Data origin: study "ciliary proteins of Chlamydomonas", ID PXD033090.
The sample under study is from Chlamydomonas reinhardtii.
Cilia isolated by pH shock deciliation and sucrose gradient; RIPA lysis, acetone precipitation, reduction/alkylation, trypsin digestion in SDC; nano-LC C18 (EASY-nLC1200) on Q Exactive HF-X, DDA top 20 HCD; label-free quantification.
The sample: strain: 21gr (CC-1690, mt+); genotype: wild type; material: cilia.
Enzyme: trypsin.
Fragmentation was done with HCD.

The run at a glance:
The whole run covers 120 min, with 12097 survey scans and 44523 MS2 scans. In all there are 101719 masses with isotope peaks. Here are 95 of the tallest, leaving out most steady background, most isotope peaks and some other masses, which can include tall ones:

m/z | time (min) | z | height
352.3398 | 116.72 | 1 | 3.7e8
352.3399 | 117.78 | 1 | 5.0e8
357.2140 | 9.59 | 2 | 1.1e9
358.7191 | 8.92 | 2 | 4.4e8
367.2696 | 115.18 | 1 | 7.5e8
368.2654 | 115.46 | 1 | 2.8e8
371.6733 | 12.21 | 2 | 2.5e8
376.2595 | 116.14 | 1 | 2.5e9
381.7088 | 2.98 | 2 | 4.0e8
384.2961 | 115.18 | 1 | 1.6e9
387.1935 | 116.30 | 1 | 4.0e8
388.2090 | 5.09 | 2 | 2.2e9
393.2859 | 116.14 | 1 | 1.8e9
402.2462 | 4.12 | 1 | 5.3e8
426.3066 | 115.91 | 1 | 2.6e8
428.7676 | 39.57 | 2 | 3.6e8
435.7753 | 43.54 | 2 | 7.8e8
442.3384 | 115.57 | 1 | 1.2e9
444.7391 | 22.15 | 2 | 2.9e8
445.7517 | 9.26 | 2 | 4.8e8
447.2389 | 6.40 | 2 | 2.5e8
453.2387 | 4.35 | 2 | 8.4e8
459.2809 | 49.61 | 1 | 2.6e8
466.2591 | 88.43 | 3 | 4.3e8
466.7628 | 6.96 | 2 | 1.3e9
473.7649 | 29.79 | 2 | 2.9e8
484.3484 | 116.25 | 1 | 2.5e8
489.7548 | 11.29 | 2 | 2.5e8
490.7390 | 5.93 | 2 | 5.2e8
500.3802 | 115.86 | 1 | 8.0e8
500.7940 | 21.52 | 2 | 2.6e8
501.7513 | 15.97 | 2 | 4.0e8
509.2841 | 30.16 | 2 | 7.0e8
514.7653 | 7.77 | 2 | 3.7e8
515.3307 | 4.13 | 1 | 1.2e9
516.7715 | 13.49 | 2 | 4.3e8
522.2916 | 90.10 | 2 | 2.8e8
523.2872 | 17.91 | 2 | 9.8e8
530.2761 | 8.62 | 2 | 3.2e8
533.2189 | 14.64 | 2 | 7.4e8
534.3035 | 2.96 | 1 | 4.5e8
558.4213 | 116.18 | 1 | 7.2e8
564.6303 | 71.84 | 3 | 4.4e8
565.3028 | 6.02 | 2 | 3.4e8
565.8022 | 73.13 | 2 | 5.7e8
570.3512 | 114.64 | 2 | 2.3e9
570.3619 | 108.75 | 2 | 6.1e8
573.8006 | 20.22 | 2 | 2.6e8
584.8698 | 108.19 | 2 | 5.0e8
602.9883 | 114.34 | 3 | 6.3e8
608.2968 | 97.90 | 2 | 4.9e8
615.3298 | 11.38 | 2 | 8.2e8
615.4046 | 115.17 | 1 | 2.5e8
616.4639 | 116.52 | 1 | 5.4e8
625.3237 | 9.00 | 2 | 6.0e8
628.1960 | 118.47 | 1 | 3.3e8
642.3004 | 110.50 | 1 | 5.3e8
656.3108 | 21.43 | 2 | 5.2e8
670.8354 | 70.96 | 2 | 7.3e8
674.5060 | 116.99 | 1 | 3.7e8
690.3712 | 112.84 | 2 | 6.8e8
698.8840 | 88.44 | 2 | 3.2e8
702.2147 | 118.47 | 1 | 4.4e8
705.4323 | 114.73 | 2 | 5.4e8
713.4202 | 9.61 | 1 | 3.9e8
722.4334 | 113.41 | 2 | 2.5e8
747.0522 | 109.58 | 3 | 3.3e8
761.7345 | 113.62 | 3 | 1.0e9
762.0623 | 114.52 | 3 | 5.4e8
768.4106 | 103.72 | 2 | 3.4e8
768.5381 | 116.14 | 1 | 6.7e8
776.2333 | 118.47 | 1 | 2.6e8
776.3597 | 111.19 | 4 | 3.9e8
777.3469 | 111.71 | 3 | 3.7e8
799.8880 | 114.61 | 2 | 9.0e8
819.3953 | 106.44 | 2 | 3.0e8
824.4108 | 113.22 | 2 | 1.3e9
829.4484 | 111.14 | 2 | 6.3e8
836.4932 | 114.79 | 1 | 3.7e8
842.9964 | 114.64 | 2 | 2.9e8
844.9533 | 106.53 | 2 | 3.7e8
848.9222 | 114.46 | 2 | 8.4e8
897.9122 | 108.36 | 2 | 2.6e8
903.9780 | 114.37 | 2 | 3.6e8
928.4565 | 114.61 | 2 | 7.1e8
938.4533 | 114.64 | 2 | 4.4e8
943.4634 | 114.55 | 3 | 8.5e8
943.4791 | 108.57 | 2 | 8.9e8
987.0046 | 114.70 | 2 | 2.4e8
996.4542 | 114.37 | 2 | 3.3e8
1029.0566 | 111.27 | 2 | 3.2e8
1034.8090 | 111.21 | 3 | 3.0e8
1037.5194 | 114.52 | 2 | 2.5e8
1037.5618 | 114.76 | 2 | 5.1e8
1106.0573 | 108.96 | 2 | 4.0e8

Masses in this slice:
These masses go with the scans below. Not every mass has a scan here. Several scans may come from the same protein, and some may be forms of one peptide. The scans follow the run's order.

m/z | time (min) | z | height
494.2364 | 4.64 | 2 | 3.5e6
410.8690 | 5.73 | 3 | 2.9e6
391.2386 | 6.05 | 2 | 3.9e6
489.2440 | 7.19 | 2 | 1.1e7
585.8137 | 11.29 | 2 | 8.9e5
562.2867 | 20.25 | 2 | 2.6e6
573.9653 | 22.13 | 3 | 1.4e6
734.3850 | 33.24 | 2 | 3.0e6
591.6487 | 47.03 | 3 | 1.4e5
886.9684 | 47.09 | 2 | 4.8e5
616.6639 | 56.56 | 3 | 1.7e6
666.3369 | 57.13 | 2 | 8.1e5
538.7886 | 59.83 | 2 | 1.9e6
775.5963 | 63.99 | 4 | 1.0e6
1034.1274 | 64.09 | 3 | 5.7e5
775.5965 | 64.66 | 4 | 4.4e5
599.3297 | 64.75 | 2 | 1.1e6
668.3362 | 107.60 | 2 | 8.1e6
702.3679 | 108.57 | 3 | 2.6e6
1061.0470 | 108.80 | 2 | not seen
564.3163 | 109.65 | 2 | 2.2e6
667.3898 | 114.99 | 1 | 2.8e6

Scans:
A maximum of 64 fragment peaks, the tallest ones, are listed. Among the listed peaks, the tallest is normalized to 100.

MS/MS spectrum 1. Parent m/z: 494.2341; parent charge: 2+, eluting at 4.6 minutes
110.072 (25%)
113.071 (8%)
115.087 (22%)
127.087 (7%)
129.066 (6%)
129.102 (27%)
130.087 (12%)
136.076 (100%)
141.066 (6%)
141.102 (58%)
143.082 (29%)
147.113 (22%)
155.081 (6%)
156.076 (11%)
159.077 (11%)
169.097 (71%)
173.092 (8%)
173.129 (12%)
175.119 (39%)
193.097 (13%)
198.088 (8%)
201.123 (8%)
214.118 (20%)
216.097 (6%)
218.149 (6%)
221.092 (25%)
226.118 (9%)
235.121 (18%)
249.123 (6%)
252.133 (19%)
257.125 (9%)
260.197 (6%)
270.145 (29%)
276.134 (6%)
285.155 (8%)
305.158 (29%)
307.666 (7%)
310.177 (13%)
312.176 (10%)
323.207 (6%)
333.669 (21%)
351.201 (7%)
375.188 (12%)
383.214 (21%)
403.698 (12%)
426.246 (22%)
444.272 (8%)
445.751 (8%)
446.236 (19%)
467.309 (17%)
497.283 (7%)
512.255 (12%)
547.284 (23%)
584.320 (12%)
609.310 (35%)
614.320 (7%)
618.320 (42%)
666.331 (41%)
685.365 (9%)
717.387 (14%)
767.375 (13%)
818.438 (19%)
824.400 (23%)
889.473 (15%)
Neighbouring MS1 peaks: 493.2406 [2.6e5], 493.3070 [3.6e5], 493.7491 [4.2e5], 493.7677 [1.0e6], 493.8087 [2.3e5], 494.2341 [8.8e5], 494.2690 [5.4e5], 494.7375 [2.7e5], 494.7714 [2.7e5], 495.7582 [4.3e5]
Matched peaks: imm H 110.072 | imm Y 136.076 | y1 175.119 | a2 193.097 | internal-GTG-H2O 198.088 | internal-GTG 216.097 | b2 221.092 | y5++ 305.158 | y2 312.176 | y6++ 333.669 | y7-H2O++ 375.188 | y3 383.214 | y8-H2O++ 403.698 | y4 512.255 | y5 609.310 | y6 666.331 | y7 767.375 | y8 824.400
Matches:
  YGTGPEAHR (strong)
From: Right handed beta helix domain-containing protein (CHLRE_17g731500v5, A0A2K3CR08)

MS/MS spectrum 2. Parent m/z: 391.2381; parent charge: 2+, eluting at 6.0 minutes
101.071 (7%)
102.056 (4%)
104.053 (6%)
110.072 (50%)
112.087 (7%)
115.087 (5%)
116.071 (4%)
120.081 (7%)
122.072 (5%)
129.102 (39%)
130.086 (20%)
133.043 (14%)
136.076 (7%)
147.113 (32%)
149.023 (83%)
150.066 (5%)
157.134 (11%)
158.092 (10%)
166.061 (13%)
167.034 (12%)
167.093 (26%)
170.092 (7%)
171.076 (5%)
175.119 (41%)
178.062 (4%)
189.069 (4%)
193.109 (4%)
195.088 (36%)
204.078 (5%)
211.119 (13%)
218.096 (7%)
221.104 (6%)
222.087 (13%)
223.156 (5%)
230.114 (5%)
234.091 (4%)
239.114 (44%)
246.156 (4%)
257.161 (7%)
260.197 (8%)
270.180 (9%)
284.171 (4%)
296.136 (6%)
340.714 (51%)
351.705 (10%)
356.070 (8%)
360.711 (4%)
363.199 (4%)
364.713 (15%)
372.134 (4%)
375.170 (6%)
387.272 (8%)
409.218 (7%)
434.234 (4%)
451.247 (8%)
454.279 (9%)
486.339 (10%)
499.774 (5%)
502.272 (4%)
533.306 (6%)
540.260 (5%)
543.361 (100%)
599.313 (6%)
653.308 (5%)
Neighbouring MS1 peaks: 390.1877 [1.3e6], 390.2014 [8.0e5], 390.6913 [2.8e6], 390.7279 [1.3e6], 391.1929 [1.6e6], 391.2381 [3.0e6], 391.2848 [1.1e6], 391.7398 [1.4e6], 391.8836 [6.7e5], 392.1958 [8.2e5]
Matched peaks: imm H 110.072 | imm R-NH3 112.087 | y1-NH3 158.092 | y1 175.119 | a2 211.119 | b2-H2O 221.104 | b2 239.114 | y2-NH3 257.161 | internal-GVL 270.180 | b3 296.136 | y6++ 340.714 | y3 387.272 | y4 486.339 | y5 543.361
Matches:
  THGVLVR (very strong)
From: Right handed beta helix domain-containing protein (CHLRE_17g731500v5, A0A2K3CR08)

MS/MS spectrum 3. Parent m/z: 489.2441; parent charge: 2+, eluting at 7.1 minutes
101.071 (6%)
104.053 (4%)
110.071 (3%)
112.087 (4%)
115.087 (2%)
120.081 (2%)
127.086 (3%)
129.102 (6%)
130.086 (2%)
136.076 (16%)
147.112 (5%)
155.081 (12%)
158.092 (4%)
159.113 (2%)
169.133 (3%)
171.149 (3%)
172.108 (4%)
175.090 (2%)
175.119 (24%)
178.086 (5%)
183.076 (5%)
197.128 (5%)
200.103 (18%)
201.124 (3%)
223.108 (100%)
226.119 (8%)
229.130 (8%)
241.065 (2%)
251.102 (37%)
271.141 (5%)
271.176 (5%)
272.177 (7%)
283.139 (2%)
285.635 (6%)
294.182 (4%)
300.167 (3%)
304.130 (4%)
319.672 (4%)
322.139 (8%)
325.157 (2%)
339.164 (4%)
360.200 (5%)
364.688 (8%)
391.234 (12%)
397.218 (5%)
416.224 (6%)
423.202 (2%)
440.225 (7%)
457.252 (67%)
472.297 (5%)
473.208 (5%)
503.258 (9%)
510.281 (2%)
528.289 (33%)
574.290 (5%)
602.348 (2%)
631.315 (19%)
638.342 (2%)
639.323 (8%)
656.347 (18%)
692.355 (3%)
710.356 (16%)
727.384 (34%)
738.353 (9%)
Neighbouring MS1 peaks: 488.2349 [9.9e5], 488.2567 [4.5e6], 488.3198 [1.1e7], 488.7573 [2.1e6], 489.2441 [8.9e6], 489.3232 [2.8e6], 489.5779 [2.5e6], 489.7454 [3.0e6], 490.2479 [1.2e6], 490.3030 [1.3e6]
Matched peaks: imm Q 101.071 | imm R-NH3 112.087 | internal-PG-CO 127.086 | imm Y 136.076 | internal-PG 155.081 | y1-NH3 158.092 | internal-AQ-CO 172.108 | y1 175.119 | internal-AQ 200.103 | a2 223.108 | internal-APG 226.119 | y5++ 229.130 | b2 251.102 | internal-AQA 271.141 | internal-PGAG 283.139 | b3-H2O 304.130 | b3 322.139 | y4 360.200 | y5-NH3 440.225 | y5 457.252 | y6 528.289 | y7-NH3 639.323 | y7 656.347 | y8-NH3 710.356 | y8 727.384
Matches:
  SYAQAPGAGR (very strong)
From: non-specific serine/threonine protein kinase (CHLRE_12g560350v5, A0A2K3D5H6)

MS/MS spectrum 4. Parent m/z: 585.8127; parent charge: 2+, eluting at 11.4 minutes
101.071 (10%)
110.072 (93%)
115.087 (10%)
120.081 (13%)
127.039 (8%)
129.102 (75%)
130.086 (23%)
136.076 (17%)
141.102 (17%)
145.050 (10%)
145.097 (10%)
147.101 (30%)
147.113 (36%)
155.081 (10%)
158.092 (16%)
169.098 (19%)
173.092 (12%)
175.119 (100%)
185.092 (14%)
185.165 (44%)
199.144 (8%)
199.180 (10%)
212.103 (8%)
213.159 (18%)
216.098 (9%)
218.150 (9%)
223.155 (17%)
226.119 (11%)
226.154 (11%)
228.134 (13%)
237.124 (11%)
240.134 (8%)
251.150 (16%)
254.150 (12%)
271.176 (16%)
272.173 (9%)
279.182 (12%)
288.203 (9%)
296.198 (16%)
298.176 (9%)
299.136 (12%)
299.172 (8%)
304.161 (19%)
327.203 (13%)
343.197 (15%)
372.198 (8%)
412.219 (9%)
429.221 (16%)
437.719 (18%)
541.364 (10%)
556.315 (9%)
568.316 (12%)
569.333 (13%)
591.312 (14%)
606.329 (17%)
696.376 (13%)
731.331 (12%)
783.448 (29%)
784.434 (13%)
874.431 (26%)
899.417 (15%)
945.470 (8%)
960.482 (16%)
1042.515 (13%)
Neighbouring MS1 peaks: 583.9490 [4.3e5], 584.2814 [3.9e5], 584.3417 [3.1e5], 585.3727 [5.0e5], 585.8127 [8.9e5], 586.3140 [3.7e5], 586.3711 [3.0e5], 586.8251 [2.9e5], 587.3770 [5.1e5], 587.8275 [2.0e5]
Matched peaks: imm F 120.081 | y1-H2O 129.102 | y1-NH3 130.086 | y1 147.113 | y2 218.150 | b2 226.154 | b3-H2O 279.182 | y8++ 437.719 | y5 591.312 | y8 874.431 | y9 945.470 | y10 1042.515
Matches:
  KPAPGEPEFAK (very strong)
From: Biotin carboxyl carrier protein of acetyl-CoA carboxylase (CHLRE_17g715250v5, A8JDA7)

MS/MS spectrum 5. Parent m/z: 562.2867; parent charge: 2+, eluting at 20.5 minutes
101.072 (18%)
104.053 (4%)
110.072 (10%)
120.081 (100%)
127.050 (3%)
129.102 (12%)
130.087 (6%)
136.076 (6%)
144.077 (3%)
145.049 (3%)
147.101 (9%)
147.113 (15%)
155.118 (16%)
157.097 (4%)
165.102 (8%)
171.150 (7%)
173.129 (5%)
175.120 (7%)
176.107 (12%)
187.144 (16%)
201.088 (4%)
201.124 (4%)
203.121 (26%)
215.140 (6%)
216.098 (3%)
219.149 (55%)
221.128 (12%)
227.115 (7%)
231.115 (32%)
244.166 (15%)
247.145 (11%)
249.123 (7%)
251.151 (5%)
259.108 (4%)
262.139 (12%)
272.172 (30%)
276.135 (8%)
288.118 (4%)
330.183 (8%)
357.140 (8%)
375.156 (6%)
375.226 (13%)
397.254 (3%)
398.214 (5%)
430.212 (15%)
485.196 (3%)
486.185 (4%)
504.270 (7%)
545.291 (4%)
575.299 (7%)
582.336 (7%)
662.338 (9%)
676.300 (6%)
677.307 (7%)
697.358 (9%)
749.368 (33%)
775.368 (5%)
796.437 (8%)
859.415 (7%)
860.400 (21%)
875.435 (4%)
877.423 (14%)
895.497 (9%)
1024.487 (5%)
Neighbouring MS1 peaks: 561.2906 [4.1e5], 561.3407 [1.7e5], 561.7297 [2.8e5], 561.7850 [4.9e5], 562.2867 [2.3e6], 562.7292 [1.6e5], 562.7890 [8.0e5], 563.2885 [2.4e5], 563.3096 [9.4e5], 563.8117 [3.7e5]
Matched peaks: imm Q 101.072 | imm F 120.081 | y1-H2O 129.102 | y1-NH3 130.087 | y1 147.113 | internal-AE 201.088 | internal-QS 216.098 | a2 219.149 | b2 247.145 | y2 262.139 | internal-FQ 276.135 | internal-SAE 288.118 | y3 375.226 | y8-H2O++ 430.212 | y4 504.270 | y5 575.299 | y6 662.338 | y7 749.368 | y8-H2O 859.415 | y8-NH3 860.400 | y8 877.423 | y9 1024.487
Matches:
  VFQSSAELDK (very strong)
From: Subunit of axonemal inner dynein (p38, A4PET3)

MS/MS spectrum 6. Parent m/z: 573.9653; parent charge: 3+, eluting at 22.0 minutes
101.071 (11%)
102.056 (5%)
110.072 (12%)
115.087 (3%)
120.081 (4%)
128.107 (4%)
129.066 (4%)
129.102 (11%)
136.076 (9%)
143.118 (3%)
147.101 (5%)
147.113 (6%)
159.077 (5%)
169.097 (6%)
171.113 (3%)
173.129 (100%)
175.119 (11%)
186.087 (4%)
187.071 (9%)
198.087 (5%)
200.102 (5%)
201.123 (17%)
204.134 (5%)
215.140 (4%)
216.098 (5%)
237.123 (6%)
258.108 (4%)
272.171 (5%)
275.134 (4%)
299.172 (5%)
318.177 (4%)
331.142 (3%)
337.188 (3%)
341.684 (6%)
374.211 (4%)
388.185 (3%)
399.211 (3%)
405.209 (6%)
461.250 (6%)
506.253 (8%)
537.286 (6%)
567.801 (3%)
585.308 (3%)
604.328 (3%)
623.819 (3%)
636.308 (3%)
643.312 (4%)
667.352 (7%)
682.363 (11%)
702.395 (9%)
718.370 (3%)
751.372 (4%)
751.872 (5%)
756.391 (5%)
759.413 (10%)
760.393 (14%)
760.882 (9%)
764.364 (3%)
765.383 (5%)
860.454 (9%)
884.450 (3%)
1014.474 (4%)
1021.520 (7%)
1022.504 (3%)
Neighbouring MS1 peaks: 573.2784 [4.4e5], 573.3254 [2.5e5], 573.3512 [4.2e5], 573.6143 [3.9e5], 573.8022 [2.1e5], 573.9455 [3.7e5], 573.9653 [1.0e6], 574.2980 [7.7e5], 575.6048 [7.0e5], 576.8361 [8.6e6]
Matched peaks: imm Q 101.071 | imm E 102.056 | imm H 110.072 | y1-H2O 129.102 | internal-LG-CO 143.118 | y1 147.113 | internal-GE-CO 159.077 | internal-LG 171.113 | a2 173.129 | internal-GE 187.071 | internal-AQ 200.102 | b2 201.123 | y2 204.134 | internal-GEA 258.108 | y3 318.177 | y4-NH3 388.185 | y4 405.209 | y5 506.253 | y10++ 567.801 | y6 643.312 | y12++ 667.352 | y14-H2O++ 751.372 | y14-NH3++ 751.872 | y7 756.391 | y14++ 760.393 | y8 884.450 | y9 1021.520
Matches:
  SLGEAQLHQLHTSNGK (very strong)
From: Subunit of axonemal inner dynein (p38, A4PET3)

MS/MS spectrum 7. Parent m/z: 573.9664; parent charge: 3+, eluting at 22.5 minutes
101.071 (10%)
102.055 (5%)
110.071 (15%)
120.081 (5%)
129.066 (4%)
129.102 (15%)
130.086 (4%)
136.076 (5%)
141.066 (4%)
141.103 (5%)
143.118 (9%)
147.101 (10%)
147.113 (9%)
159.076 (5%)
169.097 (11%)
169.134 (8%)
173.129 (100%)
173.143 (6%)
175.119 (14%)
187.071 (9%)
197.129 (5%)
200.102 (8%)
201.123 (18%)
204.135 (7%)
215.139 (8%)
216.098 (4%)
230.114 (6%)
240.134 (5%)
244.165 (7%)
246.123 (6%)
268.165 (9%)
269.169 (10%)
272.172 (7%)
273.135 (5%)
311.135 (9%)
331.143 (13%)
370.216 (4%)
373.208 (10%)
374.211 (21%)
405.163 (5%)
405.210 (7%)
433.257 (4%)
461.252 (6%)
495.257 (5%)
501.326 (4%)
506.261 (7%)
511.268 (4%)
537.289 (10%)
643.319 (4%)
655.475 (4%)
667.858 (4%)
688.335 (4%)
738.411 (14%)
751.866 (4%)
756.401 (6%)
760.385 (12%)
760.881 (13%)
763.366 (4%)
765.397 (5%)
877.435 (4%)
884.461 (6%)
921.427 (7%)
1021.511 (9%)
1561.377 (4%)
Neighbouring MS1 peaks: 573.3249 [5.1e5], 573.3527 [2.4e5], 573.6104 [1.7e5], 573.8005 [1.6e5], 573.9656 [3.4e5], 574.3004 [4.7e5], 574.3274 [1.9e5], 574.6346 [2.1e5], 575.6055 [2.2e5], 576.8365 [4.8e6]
The same precursor as scan 6. Shared peaks include that scan's y2, y4, y5, y6, y7, y8, y9 and y14++.
Matched peaks: imm Q 101.071 | imm E 102.055 | imm H 110.071 | y1-H2O 129.102 | y1-NH3 130.086 | y1 147.113 | a2 173.129 | b2 201.123 | y2 204.135 | b3-H2O 240.134 | y4 405.210 | y5 506.261 | y9++ 511.268 | y6 643.319 | y14-NH3++ 751.866 | y7 756.401 | y14++ 760.385 | y14++ M+1 760.881 | y8 884.461 | y9 1021.511
Matches:
  SLGEAQLHQLHTSNGK (very strong)
From: Subunit of axonemal inner dynein (p38, A4PET3)

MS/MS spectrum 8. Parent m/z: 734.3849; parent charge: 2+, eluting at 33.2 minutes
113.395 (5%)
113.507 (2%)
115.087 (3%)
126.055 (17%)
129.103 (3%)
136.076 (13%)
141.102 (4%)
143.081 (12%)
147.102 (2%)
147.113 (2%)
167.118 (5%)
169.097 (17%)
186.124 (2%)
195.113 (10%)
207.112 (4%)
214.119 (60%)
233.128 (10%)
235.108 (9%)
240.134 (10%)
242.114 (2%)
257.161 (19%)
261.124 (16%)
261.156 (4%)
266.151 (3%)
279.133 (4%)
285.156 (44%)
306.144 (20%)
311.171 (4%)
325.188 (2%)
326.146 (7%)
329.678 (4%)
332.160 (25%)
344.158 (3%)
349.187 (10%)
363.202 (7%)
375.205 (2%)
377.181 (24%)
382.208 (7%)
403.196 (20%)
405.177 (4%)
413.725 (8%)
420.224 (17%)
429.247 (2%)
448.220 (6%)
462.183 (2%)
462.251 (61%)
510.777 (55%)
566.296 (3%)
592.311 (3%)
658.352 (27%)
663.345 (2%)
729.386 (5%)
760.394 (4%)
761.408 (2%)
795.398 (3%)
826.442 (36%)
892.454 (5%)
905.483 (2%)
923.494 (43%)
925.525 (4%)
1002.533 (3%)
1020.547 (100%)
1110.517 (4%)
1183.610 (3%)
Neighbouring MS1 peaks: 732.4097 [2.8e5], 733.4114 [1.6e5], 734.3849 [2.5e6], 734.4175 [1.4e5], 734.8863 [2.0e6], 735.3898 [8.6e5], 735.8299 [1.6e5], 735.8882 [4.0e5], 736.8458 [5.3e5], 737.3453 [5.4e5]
Matched peaks: a2 115.087 | y1-H2O 129.103 | imm Y 136.076 | internal-PA-CO 141.102 | b2 143.081 | y1 147.113 | internal-PP-CO 167.118 | internal-PA 169.097 | a3 186.124 | internal-PP 195.113 | internal-AY-CO 207.112 | b3 214.119 | internal-YP-CO 233.128 | internal-AY 235.108 | a4 257.161 | internal-YP 261.124 | y3 261.156 | internal-PPA 266.151 | b4 285.156 | internal-AAY 306.144 | y8++ 329.678 | internal-AYP 332.160 | internal-PPPA 363.202 | internal-AAAY 377.181 | internal-AAYP 403.196 | y10++ 413.725 | a5 420.224 | b5 448.220 | y11++ 462.251 | y12++ 510.777 | y13++ 592.311 | y8 658.352 | y15++ 663.345 | y9 729.386 | y10 826.442 | y11-H2O 905.483 | y11 923.494 | y12-H2O 1002.533 | y12 1020.547 | y13 1183.610
Matches:
  AAAAYPPPAPSAAAGGK (very strong)
From: non-specific serine/threonine protein kinase (CHLRE_12g560350v5, A0A2K3D5H6)

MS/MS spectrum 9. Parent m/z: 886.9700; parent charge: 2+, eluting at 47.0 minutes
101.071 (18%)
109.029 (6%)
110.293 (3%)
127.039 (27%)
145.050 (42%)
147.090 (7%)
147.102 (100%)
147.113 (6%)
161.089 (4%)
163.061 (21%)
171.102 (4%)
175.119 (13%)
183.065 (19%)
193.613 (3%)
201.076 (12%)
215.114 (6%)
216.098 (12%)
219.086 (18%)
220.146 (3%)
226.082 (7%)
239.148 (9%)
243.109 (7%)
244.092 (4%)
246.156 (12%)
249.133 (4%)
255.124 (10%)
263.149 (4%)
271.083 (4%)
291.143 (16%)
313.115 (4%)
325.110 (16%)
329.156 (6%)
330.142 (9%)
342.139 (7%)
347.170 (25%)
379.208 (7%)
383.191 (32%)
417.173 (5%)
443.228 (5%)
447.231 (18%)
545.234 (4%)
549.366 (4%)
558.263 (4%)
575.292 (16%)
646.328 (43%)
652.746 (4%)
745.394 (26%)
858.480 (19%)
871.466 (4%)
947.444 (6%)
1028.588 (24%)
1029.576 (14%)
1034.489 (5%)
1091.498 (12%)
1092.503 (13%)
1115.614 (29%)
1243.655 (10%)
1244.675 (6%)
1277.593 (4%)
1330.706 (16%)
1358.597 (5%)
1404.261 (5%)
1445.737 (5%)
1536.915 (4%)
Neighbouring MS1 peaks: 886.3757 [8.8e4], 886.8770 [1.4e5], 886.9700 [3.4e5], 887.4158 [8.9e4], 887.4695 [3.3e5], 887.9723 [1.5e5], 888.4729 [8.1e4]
Matched peaks: imm Q 101.071 | y1 175.119 | internal-GSA 216.098 | internal-QGG 243.109 | y2 246.156 | internal-SQN 330.142 | internal-SQNS 417.173 | b4 443.228 | y5 447.231 | y6-NH3 558.263 | y6 575.292 | y7 646.328 | y8 745.394 | y9 858.480 | y11 1028.588 | y12 1115.614 | y14 1330.706
Matches:
  LSQNSQSGLLVAQGGSAR (very strong)
From: Right handed beta helix domain-containing protein (CHLRE_17g731500v5, A0A2K3CR08)

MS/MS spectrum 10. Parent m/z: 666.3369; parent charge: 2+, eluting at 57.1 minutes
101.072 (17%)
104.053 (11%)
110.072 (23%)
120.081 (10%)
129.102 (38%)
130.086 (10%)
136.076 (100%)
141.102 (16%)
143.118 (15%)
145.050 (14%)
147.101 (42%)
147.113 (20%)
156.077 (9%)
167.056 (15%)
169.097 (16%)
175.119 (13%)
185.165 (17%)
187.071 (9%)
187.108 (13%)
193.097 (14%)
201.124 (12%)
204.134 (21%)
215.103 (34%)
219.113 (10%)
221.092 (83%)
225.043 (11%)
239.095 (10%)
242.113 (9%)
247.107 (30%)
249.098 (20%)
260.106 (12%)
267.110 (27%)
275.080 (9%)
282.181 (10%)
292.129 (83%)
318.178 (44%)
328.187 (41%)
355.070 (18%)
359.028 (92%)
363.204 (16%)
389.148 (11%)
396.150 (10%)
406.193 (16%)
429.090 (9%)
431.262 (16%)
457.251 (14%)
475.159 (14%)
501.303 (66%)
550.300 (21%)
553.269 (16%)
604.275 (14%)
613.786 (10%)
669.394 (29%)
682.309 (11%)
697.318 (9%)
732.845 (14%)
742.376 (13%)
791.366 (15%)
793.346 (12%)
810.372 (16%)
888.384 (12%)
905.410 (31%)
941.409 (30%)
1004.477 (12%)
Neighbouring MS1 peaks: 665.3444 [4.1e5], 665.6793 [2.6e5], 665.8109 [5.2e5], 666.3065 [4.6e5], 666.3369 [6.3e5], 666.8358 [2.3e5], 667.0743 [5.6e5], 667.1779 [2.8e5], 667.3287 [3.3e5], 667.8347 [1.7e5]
Matched peaks: y1-H2O 129.102 | y1-NH3 130.086 | y1 147.113 | a2 187.108 | b2 215.103 | y3 318.178 | b3 328.187 | y4 431.262 | y7 791.366 | y8-NH3 888.384 | y8 905.410 | y9 1004.477
Matches:
  VDLVNC[+57.0215]EAIGNK (very strong)
From: Right handed beta helix domain-containing protein (CHLRE_17g731500v5, A0A2K3CR08)

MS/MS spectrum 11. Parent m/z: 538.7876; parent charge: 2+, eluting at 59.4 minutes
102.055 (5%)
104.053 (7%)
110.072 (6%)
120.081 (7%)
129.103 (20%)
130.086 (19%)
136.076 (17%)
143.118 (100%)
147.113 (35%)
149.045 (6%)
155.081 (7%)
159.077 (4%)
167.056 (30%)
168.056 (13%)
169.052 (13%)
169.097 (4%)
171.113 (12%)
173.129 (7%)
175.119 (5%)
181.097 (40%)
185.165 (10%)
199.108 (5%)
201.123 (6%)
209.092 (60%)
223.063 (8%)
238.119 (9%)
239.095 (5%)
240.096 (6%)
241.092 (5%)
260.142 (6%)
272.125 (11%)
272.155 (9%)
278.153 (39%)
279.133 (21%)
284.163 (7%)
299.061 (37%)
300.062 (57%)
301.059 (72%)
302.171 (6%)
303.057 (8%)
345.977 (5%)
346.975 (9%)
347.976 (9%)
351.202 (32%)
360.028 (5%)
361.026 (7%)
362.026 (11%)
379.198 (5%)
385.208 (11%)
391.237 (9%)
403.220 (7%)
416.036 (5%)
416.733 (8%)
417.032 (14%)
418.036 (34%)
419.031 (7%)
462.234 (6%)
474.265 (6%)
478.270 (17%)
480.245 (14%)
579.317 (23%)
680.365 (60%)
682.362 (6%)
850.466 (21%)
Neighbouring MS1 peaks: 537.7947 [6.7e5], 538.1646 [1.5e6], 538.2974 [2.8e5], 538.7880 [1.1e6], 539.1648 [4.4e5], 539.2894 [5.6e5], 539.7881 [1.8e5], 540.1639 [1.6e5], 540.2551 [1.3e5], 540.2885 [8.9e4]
Matched peaks: a1 102.055 | imm M 104.053 | y1-H2O 129.103 | y1-NH3 130.086 | y1 147.113 | a2 199.108 | b2-H2O 209.092 | y2-H2O 260.142 | y2 278.153 | internal-TSI-H2O 284.163 | internal-TSI 302.171 | b4-H2O 379.198 | y3 391.237 | internal-LTTS 403.220 | y8-H2O++ 416.733 | y9++ 474.265 | y4 478.270 | b5-H2O 480.245 | y5 579.317 | y6 680.365 | y8 850.466
Matches:
  EPGLTTSIMK (very strong)
From: Subunit of axonemal inner dynein (p38, A4PET3)

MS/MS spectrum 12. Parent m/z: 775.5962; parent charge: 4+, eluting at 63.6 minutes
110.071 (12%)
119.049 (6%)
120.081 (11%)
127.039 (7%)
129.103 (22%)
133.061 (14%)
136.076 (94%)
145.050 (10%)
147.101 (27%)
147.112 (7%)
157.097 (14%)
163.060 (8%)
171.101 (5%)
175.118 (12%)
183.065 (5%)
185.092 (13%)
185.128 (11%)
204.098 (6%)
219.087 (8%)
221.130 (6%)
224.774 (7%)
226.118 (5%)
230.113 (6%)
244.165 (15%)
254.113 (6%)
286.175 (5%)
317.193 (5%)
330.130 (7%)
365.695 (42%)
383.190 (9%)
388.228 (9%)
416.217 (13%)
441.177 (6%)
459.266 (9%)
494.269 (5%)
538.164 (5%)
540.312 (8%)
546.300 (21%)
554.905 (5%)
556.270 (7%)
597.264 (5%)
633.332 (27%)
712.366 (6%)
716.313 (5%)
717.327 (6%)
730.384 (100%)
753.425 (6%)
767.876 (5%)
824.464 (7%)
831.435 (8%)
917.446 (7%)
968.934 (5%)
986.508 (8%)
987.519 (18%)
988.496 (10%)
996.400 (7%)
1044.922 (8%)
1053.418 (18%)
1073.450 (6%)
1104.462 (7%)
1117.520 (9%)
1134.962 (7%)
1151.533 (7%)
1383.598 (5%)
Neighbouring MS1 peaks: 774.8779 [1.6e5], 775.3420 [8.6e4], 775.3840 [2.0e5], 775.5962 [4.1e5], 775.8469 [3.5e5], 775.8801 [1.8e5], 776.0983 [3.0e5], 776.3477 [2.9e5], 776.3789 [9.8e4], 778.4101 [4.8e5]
Matched peaks: imm H 110.071 | imm F 120.081 | a2 129.103 | imm Y 136.076 | b2 157.097 | y1 175.118 | internal-PS 185.092 | b3-H2O 226.118 | internal-SAA 230.113 | y3 317.193 | y8++ 365.695 | y4 388.228 | y9++ 416.217 | y5 459.266 | y6 546.300 | b6 597.264 | y7 633.332 | y8-H2O 712.366 | y8 730.384 | y9 831.435 | b18++ 996.400 | b20-NH3++ 1044.922 | b11 1073.450 | b21++ 1134.962 | b13 1383.598
Matches:
  GVSESHANYGAFYHNNQN[+0.9840]GGYTPSSAAAAR (weak)
  GVSESHANYGAFYHNN[+0.9840]QNGGYTPSSAAAAR (very weak)
  GVSESHANYGAFYHN[+0.9840]NQNGGYTPSSAAAAR (very weak)
From: non-specific serine/threonine protein kinase (CHLRE_12g560350v5, A0A2K3D5H6), if the peptide is right

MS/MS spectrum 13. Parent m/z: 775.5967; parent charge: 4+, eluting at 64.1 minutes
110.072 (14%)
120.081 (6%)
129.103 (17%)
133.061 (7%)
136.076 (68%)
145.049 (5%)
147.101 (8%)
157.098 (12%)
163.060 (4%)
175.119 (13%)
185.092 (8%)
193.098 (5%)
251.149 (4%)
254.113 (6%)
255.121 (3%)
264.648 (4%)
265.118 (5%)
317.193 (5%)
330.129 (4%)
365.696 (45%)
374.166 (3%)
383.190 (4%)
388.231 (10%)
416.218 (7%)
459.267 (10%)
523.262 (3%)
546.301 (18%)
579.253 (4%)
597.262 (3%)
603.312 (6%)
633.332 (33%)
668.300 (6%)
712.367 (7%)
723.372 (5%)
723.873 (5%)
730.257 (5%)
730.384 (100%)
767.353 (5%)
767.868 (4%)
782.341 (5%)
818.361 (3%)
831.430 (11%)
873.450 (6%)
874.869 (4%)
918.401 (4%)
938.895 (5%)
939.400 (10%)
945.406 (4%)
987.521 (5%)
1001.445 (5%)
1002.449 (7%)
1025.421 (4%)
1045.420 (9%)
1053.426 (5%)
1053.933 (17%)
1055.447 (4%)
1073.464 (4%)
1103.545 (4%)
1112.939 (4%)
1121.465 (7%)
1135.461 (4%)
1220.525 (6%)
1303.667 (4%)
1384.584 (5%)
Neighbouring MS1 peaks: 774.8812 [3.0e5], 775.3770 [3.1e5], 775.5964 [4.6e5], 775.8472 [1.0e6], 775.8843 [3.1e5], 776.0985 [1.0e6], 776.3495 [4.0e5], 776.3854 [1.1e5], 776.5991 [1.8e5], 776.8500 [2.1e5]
Matched peaks: imm H 110.072 | imm F 120.081 | a2 129.103 | imm Y 136.076 | b2 157.098 | y1 175.119 | internal-PS 185.092 | y6-H2O++ 264.648 | internal-YT 265.118 | y3 317.193 | y8++ 365.696 | y4 388.231 | y9++ 416.218 | y5 459.267 | y6 546.301 | b6-H2O 579.253 | b6 597.262 | y7 633.332 | b7 668.300 | y8-H2O 712.367 | y8 730.384 | b8 782.341 | y9 831.430 | b16++ 874.869 | b17++ 938.895 | b17++ M+1 939.400 | b9 945.406 | b11-H2O 1055.447 | b11 1073.464 | b12 1220.525
Matches:
  GVSESHANYGAFYHNNQN[+0.9840]GGYTPSSAAAAR (moderate)
  GVSESHANYGAFYHNNQ[+0.9840]NGGYTPSSAAAAR (very weak)
From: non-specific serine/threonine protein kinase (CHLRE_12g560350v5, A0A2K3D5H6), if the peptide is right

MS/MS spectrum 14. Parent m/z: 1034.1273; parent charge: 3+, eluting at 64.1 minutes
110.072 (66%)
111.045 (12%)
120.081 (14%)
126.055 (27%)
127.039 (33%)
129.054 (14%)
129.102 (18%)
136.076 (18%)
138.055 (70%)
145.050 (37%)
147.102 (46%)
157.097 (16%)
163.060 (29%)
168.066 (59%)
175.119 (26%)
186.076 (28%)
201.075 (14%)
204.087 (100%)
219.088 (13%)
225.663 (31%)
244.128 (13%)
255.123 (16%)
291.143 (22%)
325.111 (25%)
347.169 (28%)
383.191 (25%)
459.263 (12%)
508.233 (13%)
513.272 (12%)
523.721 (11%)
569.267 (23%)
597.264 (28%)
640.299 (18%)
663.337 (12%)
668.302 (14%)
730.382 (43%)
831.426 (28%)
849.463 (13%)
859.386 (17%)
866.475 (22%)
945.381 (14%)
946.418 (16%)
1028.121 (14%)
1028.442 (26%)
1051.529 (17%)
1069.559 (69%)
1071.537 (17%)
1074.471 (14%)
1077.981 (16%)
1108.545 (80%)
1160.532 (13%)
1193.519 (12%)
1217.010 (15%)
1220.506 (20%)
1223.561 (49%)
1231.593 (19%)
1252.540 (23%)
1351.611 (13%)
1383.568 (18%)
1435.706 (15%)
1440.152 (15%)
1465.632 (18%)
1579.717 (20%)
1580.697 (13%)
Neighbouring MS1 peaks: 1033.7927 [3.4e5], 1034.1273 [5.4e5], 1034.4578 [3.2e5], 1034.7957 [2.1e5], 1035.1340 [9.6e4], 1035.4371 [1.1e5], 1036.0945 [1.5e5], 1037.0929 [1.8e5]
Matched peaks: imm H 110.072 | imm F 120.081 | a2 129.102 | imm Y 136.076 | b2 157.097 | y1 175.119 | b3 244.128 | y5 459.263 | a6 569.267 | b6 597.264 | b7 668.302 | y8 730.382 | y9 831.426 | parent-NH3+++ 1028.121 | y11 1051.529 | y21++ 1077.981 | y12 1108.545 | y13 1223.561 | y14 1351.611 | b27-NH3++ 1383.568 | y16 1579.717
Matches:
  GVSESHANYGAFYHNNQN[+0.9840]GGYTPSSAAAAR selected as M+1 (strong)
From: non-specific serine/threonine protein kinase (CHLRE_12g560350v5, A0A2K3D5H6)

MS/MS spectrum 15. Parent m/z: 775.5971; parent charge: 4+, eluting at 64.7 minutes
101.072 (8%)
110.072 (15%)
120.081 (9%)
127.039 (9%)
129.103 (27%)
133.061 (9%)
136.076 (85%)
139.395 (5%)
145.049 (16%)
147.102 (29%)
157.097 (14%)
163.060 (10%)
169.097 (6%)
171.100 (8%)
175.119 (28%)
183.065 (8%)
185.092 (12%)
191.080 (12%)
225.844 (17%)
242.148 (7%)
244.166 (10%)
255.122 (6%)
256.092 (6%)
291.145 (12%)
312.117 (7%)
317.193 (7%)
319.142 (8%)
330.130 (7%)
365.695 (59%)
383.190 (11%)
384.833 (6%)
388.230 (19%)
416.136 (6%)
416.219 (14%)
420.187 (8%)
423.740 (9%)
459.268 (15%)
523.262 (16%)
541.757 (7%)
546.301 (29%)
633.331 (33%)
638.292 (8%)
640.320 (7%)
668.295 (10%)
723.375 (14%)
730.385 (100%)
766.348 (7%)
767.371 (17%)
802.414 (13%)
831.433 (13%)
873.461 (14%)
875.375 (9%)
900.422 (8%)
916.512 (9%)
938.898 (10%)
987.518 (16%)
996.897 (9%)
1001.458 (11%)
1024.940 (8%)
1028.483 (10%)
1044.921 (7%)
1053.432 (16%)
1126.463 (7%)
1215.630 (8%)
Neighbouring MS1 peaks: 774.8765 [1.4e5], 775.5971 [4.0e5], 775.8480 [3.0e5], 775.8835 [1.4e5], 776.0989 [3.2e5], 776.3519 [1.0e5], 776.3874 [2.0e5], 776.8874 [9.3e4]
Matched peaks: imm Q 101.072 | imm H 110.072 | imm F 120.081 | a2 129.103 | imm Y 136.076 | b2 157.097 | y1 175.119 | internal-PS 185.092 | y3 317.193 | y8++ 365.695 | y4 388.230 | y9++ 416.219 | y5 459.268 | y6 546.301 | y7 633.331 | b7 668.295 | y8 730.385 | y9 831.433 | b17++ 938.898 | b20-NH3++ 1044.921 | b20++ 1053.432 | b21-NH3++ 1126.463
Matches:
  GVSESHANYGAFYHNNQN[+0.9840]GGYTPSSAAAAR (weak)
  GVSESHANYGAFYHNN[+0.9840]QNGGYTPSSAAAAR (very weak)
  GVSESHAN[+0.9840]YGAFYHNNQNGGYTPSSAAAAR (very weak)
  GVSESHANYGAFYHN[+0.9840]NQNGGYTPSSAAAAR (very weak)
From: non-specific serine/threonine protein kinase (CHLRE_12g560350v5, A0A2K3D5H6)

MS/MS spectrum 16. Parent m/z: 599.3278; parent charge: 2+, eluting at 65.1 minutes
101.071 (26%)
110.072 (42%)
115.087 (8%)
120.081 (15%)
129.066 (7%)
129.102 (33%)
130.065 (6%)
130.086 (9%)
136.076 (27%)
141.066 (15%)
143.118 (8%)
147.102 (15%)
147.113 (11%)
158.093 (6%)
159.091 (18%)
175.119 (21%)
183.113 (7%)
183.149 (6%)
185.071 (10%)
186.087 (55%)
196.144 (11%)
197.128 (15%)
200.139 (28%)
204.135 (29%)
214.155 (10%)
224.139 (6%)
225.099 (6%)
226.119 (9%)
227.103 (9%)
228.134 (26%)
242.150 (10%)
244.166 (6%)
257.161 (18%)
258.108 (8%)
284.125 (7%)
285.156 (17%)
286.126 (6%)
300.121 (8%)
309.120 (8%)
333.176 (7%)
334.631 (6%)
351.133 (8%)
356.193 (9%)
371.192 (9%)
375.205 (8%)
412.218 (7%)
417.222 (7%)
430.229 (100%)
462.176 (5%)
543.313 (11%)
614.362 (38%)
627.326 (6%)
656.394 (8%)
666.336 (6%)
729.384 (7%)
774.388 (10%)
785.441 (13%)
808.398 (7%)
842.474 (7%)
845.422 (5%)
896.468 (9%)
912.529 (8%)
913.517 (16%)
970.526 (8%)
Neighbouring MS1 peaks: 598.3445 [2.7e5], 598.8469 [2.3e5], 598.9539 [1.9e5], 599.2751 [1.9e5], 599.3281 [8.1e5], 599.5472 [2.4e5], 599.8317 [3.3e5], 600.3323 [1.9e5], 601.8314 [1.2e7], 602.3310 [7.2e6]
Matched peaks: imm Q 101.071 | y1-H2O 129.102 | y1-NH3 130.086 | y1 147.113 | a3 158.093 | b3 186.087 | y2 204.135 | internal-GAV 228.134 | a4 257.161 | internal-PEG 284.125 | b4 285.156 | y3 333.176 | internal-GAVQ 356.193 | internal-QEL 371.192 | y4-H2O 412.218 | y4 430.229 | y5 543.313 | y6 656.394 | y7 785.441 | y8-NH3 896.468
Matches:
  GGAVQELLPEGK (very strong)
From: Right handed beta helix domain-containing protein (CHLRE_17g731500v5, A0A2K3CR08)

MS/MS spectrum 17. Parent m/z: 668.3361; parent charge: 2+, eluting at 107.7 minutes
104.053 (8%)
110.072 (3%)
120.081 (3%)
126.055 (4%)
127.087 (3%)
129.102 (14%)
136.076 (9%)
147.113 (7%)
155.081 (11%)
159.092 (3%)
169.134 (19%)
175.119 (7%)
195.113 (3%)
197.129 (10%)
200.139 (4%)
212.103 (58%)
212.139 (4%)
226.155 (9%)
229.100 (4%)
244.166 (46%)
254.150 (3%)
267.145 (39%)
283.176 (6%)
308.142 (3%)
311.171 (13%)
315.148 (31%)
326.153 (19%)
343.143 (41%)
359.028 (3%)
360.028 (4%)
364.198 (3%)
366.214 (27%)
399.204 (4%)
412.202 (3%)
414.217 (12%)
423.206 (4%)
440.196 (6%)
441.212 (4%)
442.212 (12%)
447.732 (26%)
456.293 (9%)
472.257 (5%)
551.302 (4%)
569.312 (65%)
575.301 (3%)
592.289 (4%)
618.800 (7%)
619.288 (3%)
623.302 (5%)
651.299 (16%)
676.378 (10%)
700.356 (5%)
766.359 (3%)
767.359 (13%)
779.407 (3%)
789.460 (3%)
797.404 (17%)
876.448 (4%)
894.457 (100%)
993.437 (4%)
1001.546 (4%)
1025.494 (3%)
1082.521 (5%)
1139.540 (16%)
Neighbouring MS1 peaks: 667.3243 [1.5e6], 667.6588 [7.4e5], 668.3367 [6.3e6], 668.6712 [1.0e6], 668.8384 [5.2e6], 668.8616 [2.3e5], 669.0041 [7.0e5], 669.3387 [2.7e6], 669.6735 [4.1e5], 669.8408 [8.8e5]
Matched peaks: imm M 104.053 | internal-PG-CO 127.087 | y1-H2O 129.102 | y1 147.113 | internal-PG 155.081 | a2 169.134 | internal-PP 195.113 | b2 197.129 | internal-PGG 212.103 | a3 226.155 | internal-MP 229.100 | y2 244.166 | b3 254.150 | a4 283.176 | b4 311.171 | internal-MPP 326.153 | internal-PGGM 343.143 | y7++ 399.204 | a5 414.217 | internal-PPMP 423.206 | internal-PGGMP 440.196 | b5 442.212 | y8++ 447.732 | y4 472.257 | y5 569.312 | y12++ 618.800 | internal-PPMPPM 651.299 | y6 700.356 | b8 767.359 | y7 797.404 | y8 894.457 | y9 1025.494 | y10 1082.521 | y11 1139.540
Matches:
  VPGGMPPMPPMPK (very strong)
From: non-specific serine/threonine protein kinase (CHLRE_12g560350v5, A0A2K3D5H6)

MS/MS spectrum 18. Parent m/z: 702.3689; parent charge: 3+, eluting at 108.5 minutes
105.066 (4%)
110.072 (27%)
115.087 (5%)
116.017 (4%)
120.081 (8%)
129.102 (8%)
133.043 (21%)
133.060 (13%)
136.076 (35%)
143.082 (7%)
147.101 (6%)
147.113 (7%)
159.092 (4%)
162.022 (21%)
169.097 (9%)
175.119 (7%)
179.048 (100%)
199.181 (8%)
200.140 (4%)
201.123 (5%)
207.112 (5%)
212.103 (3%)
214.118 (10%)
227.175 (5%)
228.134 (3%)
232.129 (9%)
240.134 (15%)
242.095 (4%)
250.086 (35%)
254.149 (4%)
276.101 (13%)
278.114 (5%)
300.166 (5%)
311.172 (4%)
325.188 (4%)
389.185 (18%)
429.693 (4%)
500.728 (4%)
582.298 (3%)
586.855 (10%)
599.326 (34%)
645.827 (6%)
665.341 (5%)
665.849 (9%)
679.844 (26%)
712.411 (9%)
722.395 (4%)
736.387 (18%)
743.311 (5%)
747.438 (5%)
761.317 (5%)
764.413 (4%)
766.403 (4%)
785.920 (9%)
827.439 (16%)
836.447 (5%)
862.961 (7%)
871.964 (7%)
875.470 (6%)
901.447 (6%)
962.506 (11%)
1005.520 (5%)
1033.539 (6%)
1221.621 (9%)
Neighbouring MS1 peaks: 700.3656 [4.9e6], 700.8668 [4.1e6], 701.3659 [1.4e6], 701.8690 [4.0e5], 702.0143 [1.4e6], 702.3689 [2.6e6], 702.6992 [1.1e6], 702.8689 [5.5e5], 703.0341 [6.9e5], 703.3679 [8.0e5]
Matched peaks: imm H 110.072 | a2 115.087 | imm C(cam) 133.043 | b2 143.082 | y1 179.048 | internal-VT 201.123 | b3 214.118 | y2 250.086 | b8 665.341 | b15++ 679.844 | b16++ 736.387 | b9 764.413 | b17++ 785.920 | b18-H2O++ 827.439 | b18++ 836.447 | b19-H2O++ 862.961 | b19++ 871.964 | b14 1221.621
Matches:
  AAALGSGHVTVGEAHLVTALAC[+57.0215] (very strong)
From: Subunit of axonemal inner dynein (p38, A4PET3)

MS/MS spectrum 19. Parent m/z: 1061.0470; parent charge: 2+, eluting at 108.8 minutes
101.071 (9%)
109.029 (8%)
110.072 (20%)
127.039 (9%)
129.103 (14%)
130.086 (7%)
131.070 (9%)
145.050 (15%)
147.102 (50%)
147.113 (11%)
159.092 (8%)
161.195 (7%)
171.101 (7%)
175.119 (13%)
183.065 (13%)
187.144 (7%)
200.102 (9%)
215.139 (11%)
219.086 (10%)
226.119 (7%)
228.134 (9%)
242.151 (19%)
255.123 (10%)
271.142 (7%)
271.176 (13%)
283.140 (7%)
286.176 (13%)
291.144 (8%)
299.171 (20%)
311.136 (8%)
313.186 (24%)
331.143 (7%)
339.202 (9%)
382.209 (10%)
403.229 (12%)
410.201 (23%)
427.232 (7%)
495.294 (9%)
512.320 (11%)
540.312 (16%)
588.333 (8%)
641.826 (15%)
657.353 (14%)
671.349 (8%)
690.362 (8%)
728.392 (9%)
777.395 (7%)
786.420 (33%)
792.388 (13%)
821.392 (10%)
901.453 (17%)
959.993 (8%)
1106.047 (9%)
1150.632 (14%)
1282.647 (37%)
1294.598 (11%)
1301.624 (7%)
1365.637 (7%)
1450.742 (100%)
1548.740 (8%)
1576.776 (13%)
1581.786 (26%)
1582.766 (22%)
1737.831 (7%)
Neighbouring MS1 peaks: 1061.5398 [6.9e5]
Matched peaks: imm Q 101.071 | y1 175.119 | internal-AAG 200.102 | internal-AGV 228.134 | b2 242.151 | internal-QAA 271.142 | internal-APN 283.140 | internal-AAGV 299.171 | b3 313.186 | internal-PNAV 382.209 | a6 512.320 | b6 540.312 | y15++ 641.826 | b7 671.349 | y10 786.420 | y11 901.453 | y15 1282.647 | y17 1450.742 | y18 1581.786
Matches:
  LQAAGVMPAPNAVDGAAAAAAAGR (strong)
From: Right handed beta helix domain-containing protein (CHLRE_17g731500v5, A0A2K3CR08)

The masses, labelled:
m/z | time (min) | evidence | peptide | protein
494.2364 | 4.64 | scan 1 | YGTGPEAHR | Right handed beta helix domain-containing protein (A0A2K3CR08)
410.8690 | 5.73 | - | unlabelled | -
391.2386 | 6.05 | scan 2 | THGVLVR | Right handed beta helix domain-containing protein (A0A2K3CR08)
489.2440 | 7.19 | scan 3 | SYAQAPGAGR | non-specific serine/threonine protein kinase (A0A2K3D5H6)
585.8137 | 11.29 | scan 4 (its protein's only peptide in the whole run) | KPAPGEPEFAK | Biotin carboxyl carrier protein of acetyl-CoA carboxylase (A8JDA7) (rests on one peptide)
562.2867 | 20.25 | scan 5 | VFQSSAELDK | p38
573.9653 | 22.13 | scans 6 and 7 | SLGEAQLHQLHTSNGK | p38
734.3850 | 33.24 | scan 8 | AAAAYPPPAPSAAAGGK | non-specific serine/threonine protein kinase (A0A2K3D5H6)
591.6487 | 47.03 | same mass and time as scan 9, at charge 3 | LSQNSQSGLLVAQGGSAR | Right handed beta helix domain-containing protein (A0A2K3CR08)
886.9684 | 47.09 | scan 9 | LSQNSQSGLLVAQGGSAR | Right handed beta helix domain-containing protein (A0A2K3CR08)
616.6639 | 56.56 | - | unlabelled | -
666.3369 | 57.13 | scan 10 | VDLVNC[+57.0215]EAIGNK | Right handed beta helix domain-containing protein (A0A2K3CR08)
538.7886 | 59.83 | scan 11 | EPGLTTSIMK | p38
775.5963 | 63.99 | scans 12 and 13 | GVSESHANYGAFYHNNQN[+0.9840]GGYTPSSAAAAR (uncertain) | non-specific serine/threonine protein kinase (A0A2K3D5H6), if the peptide is right
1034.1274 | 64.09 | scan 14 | GVSESHANYGAFYHNNQN[+0.9840]GGYTPSSAAAAR selected as M+1 | non-specific serine/threonine protein kinase (A0A2K3D5H6)
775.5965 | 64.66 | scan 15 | GVSESHANYGAFYHNNQN[+0.9840]GGYTPSSAAAAR (uncertain) | non-specific serine/threonine protein kinase (A0A2K3D5H6)
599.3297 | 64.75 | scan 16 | GGAVQELLPEGK | Right handed beta helix domain-containing protein (A0A2K3CR08)
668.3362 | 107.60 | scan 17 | VPGGMPPMPPMPK | non-specific serine/threonine protein kinase (A0A2K3D5H6)
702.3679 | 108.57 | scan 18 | AAALGSGHVTVGEAHLVTALAC[+57.0215] | p38
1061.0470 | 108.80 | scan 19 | LQAAGVMPAPNAVDGAAAAAAAGR | Right handed beta helix domain-containing protein (A0A2K3CR08)
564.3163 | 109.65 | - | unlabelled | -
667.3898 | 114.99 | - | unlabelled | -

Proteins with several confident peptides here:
- Scans 1, 2, 9, 10, 16 and 19: 6 peptides of Right handed beta helix domain-containing protein (CHLRE_17g731500v5, A0A2K3CR08). These scans cover residues 115-123, 185-208, 543-560, 571-577, 606-617 and 692-703 of its 710 residues.
- Scans 3, 8, 14, 15 and 17: 4 peptides of non-specific serine/threonine protein kinase (CHLRE_12g560350v5, A0A2K3D5H6). These scans cover residues 368-380, 389-405 and 459-498 of its 656 residues. Scans 12 and 13 may belong here too.
- Scans 5, 6, 7, 11 and 18: 4 peptides of Subunit of axonemal inner dynein (p38, A4PET3). These scans cover residues 10-25, 188-197, 249-258 and 315-336 of its 380 residues.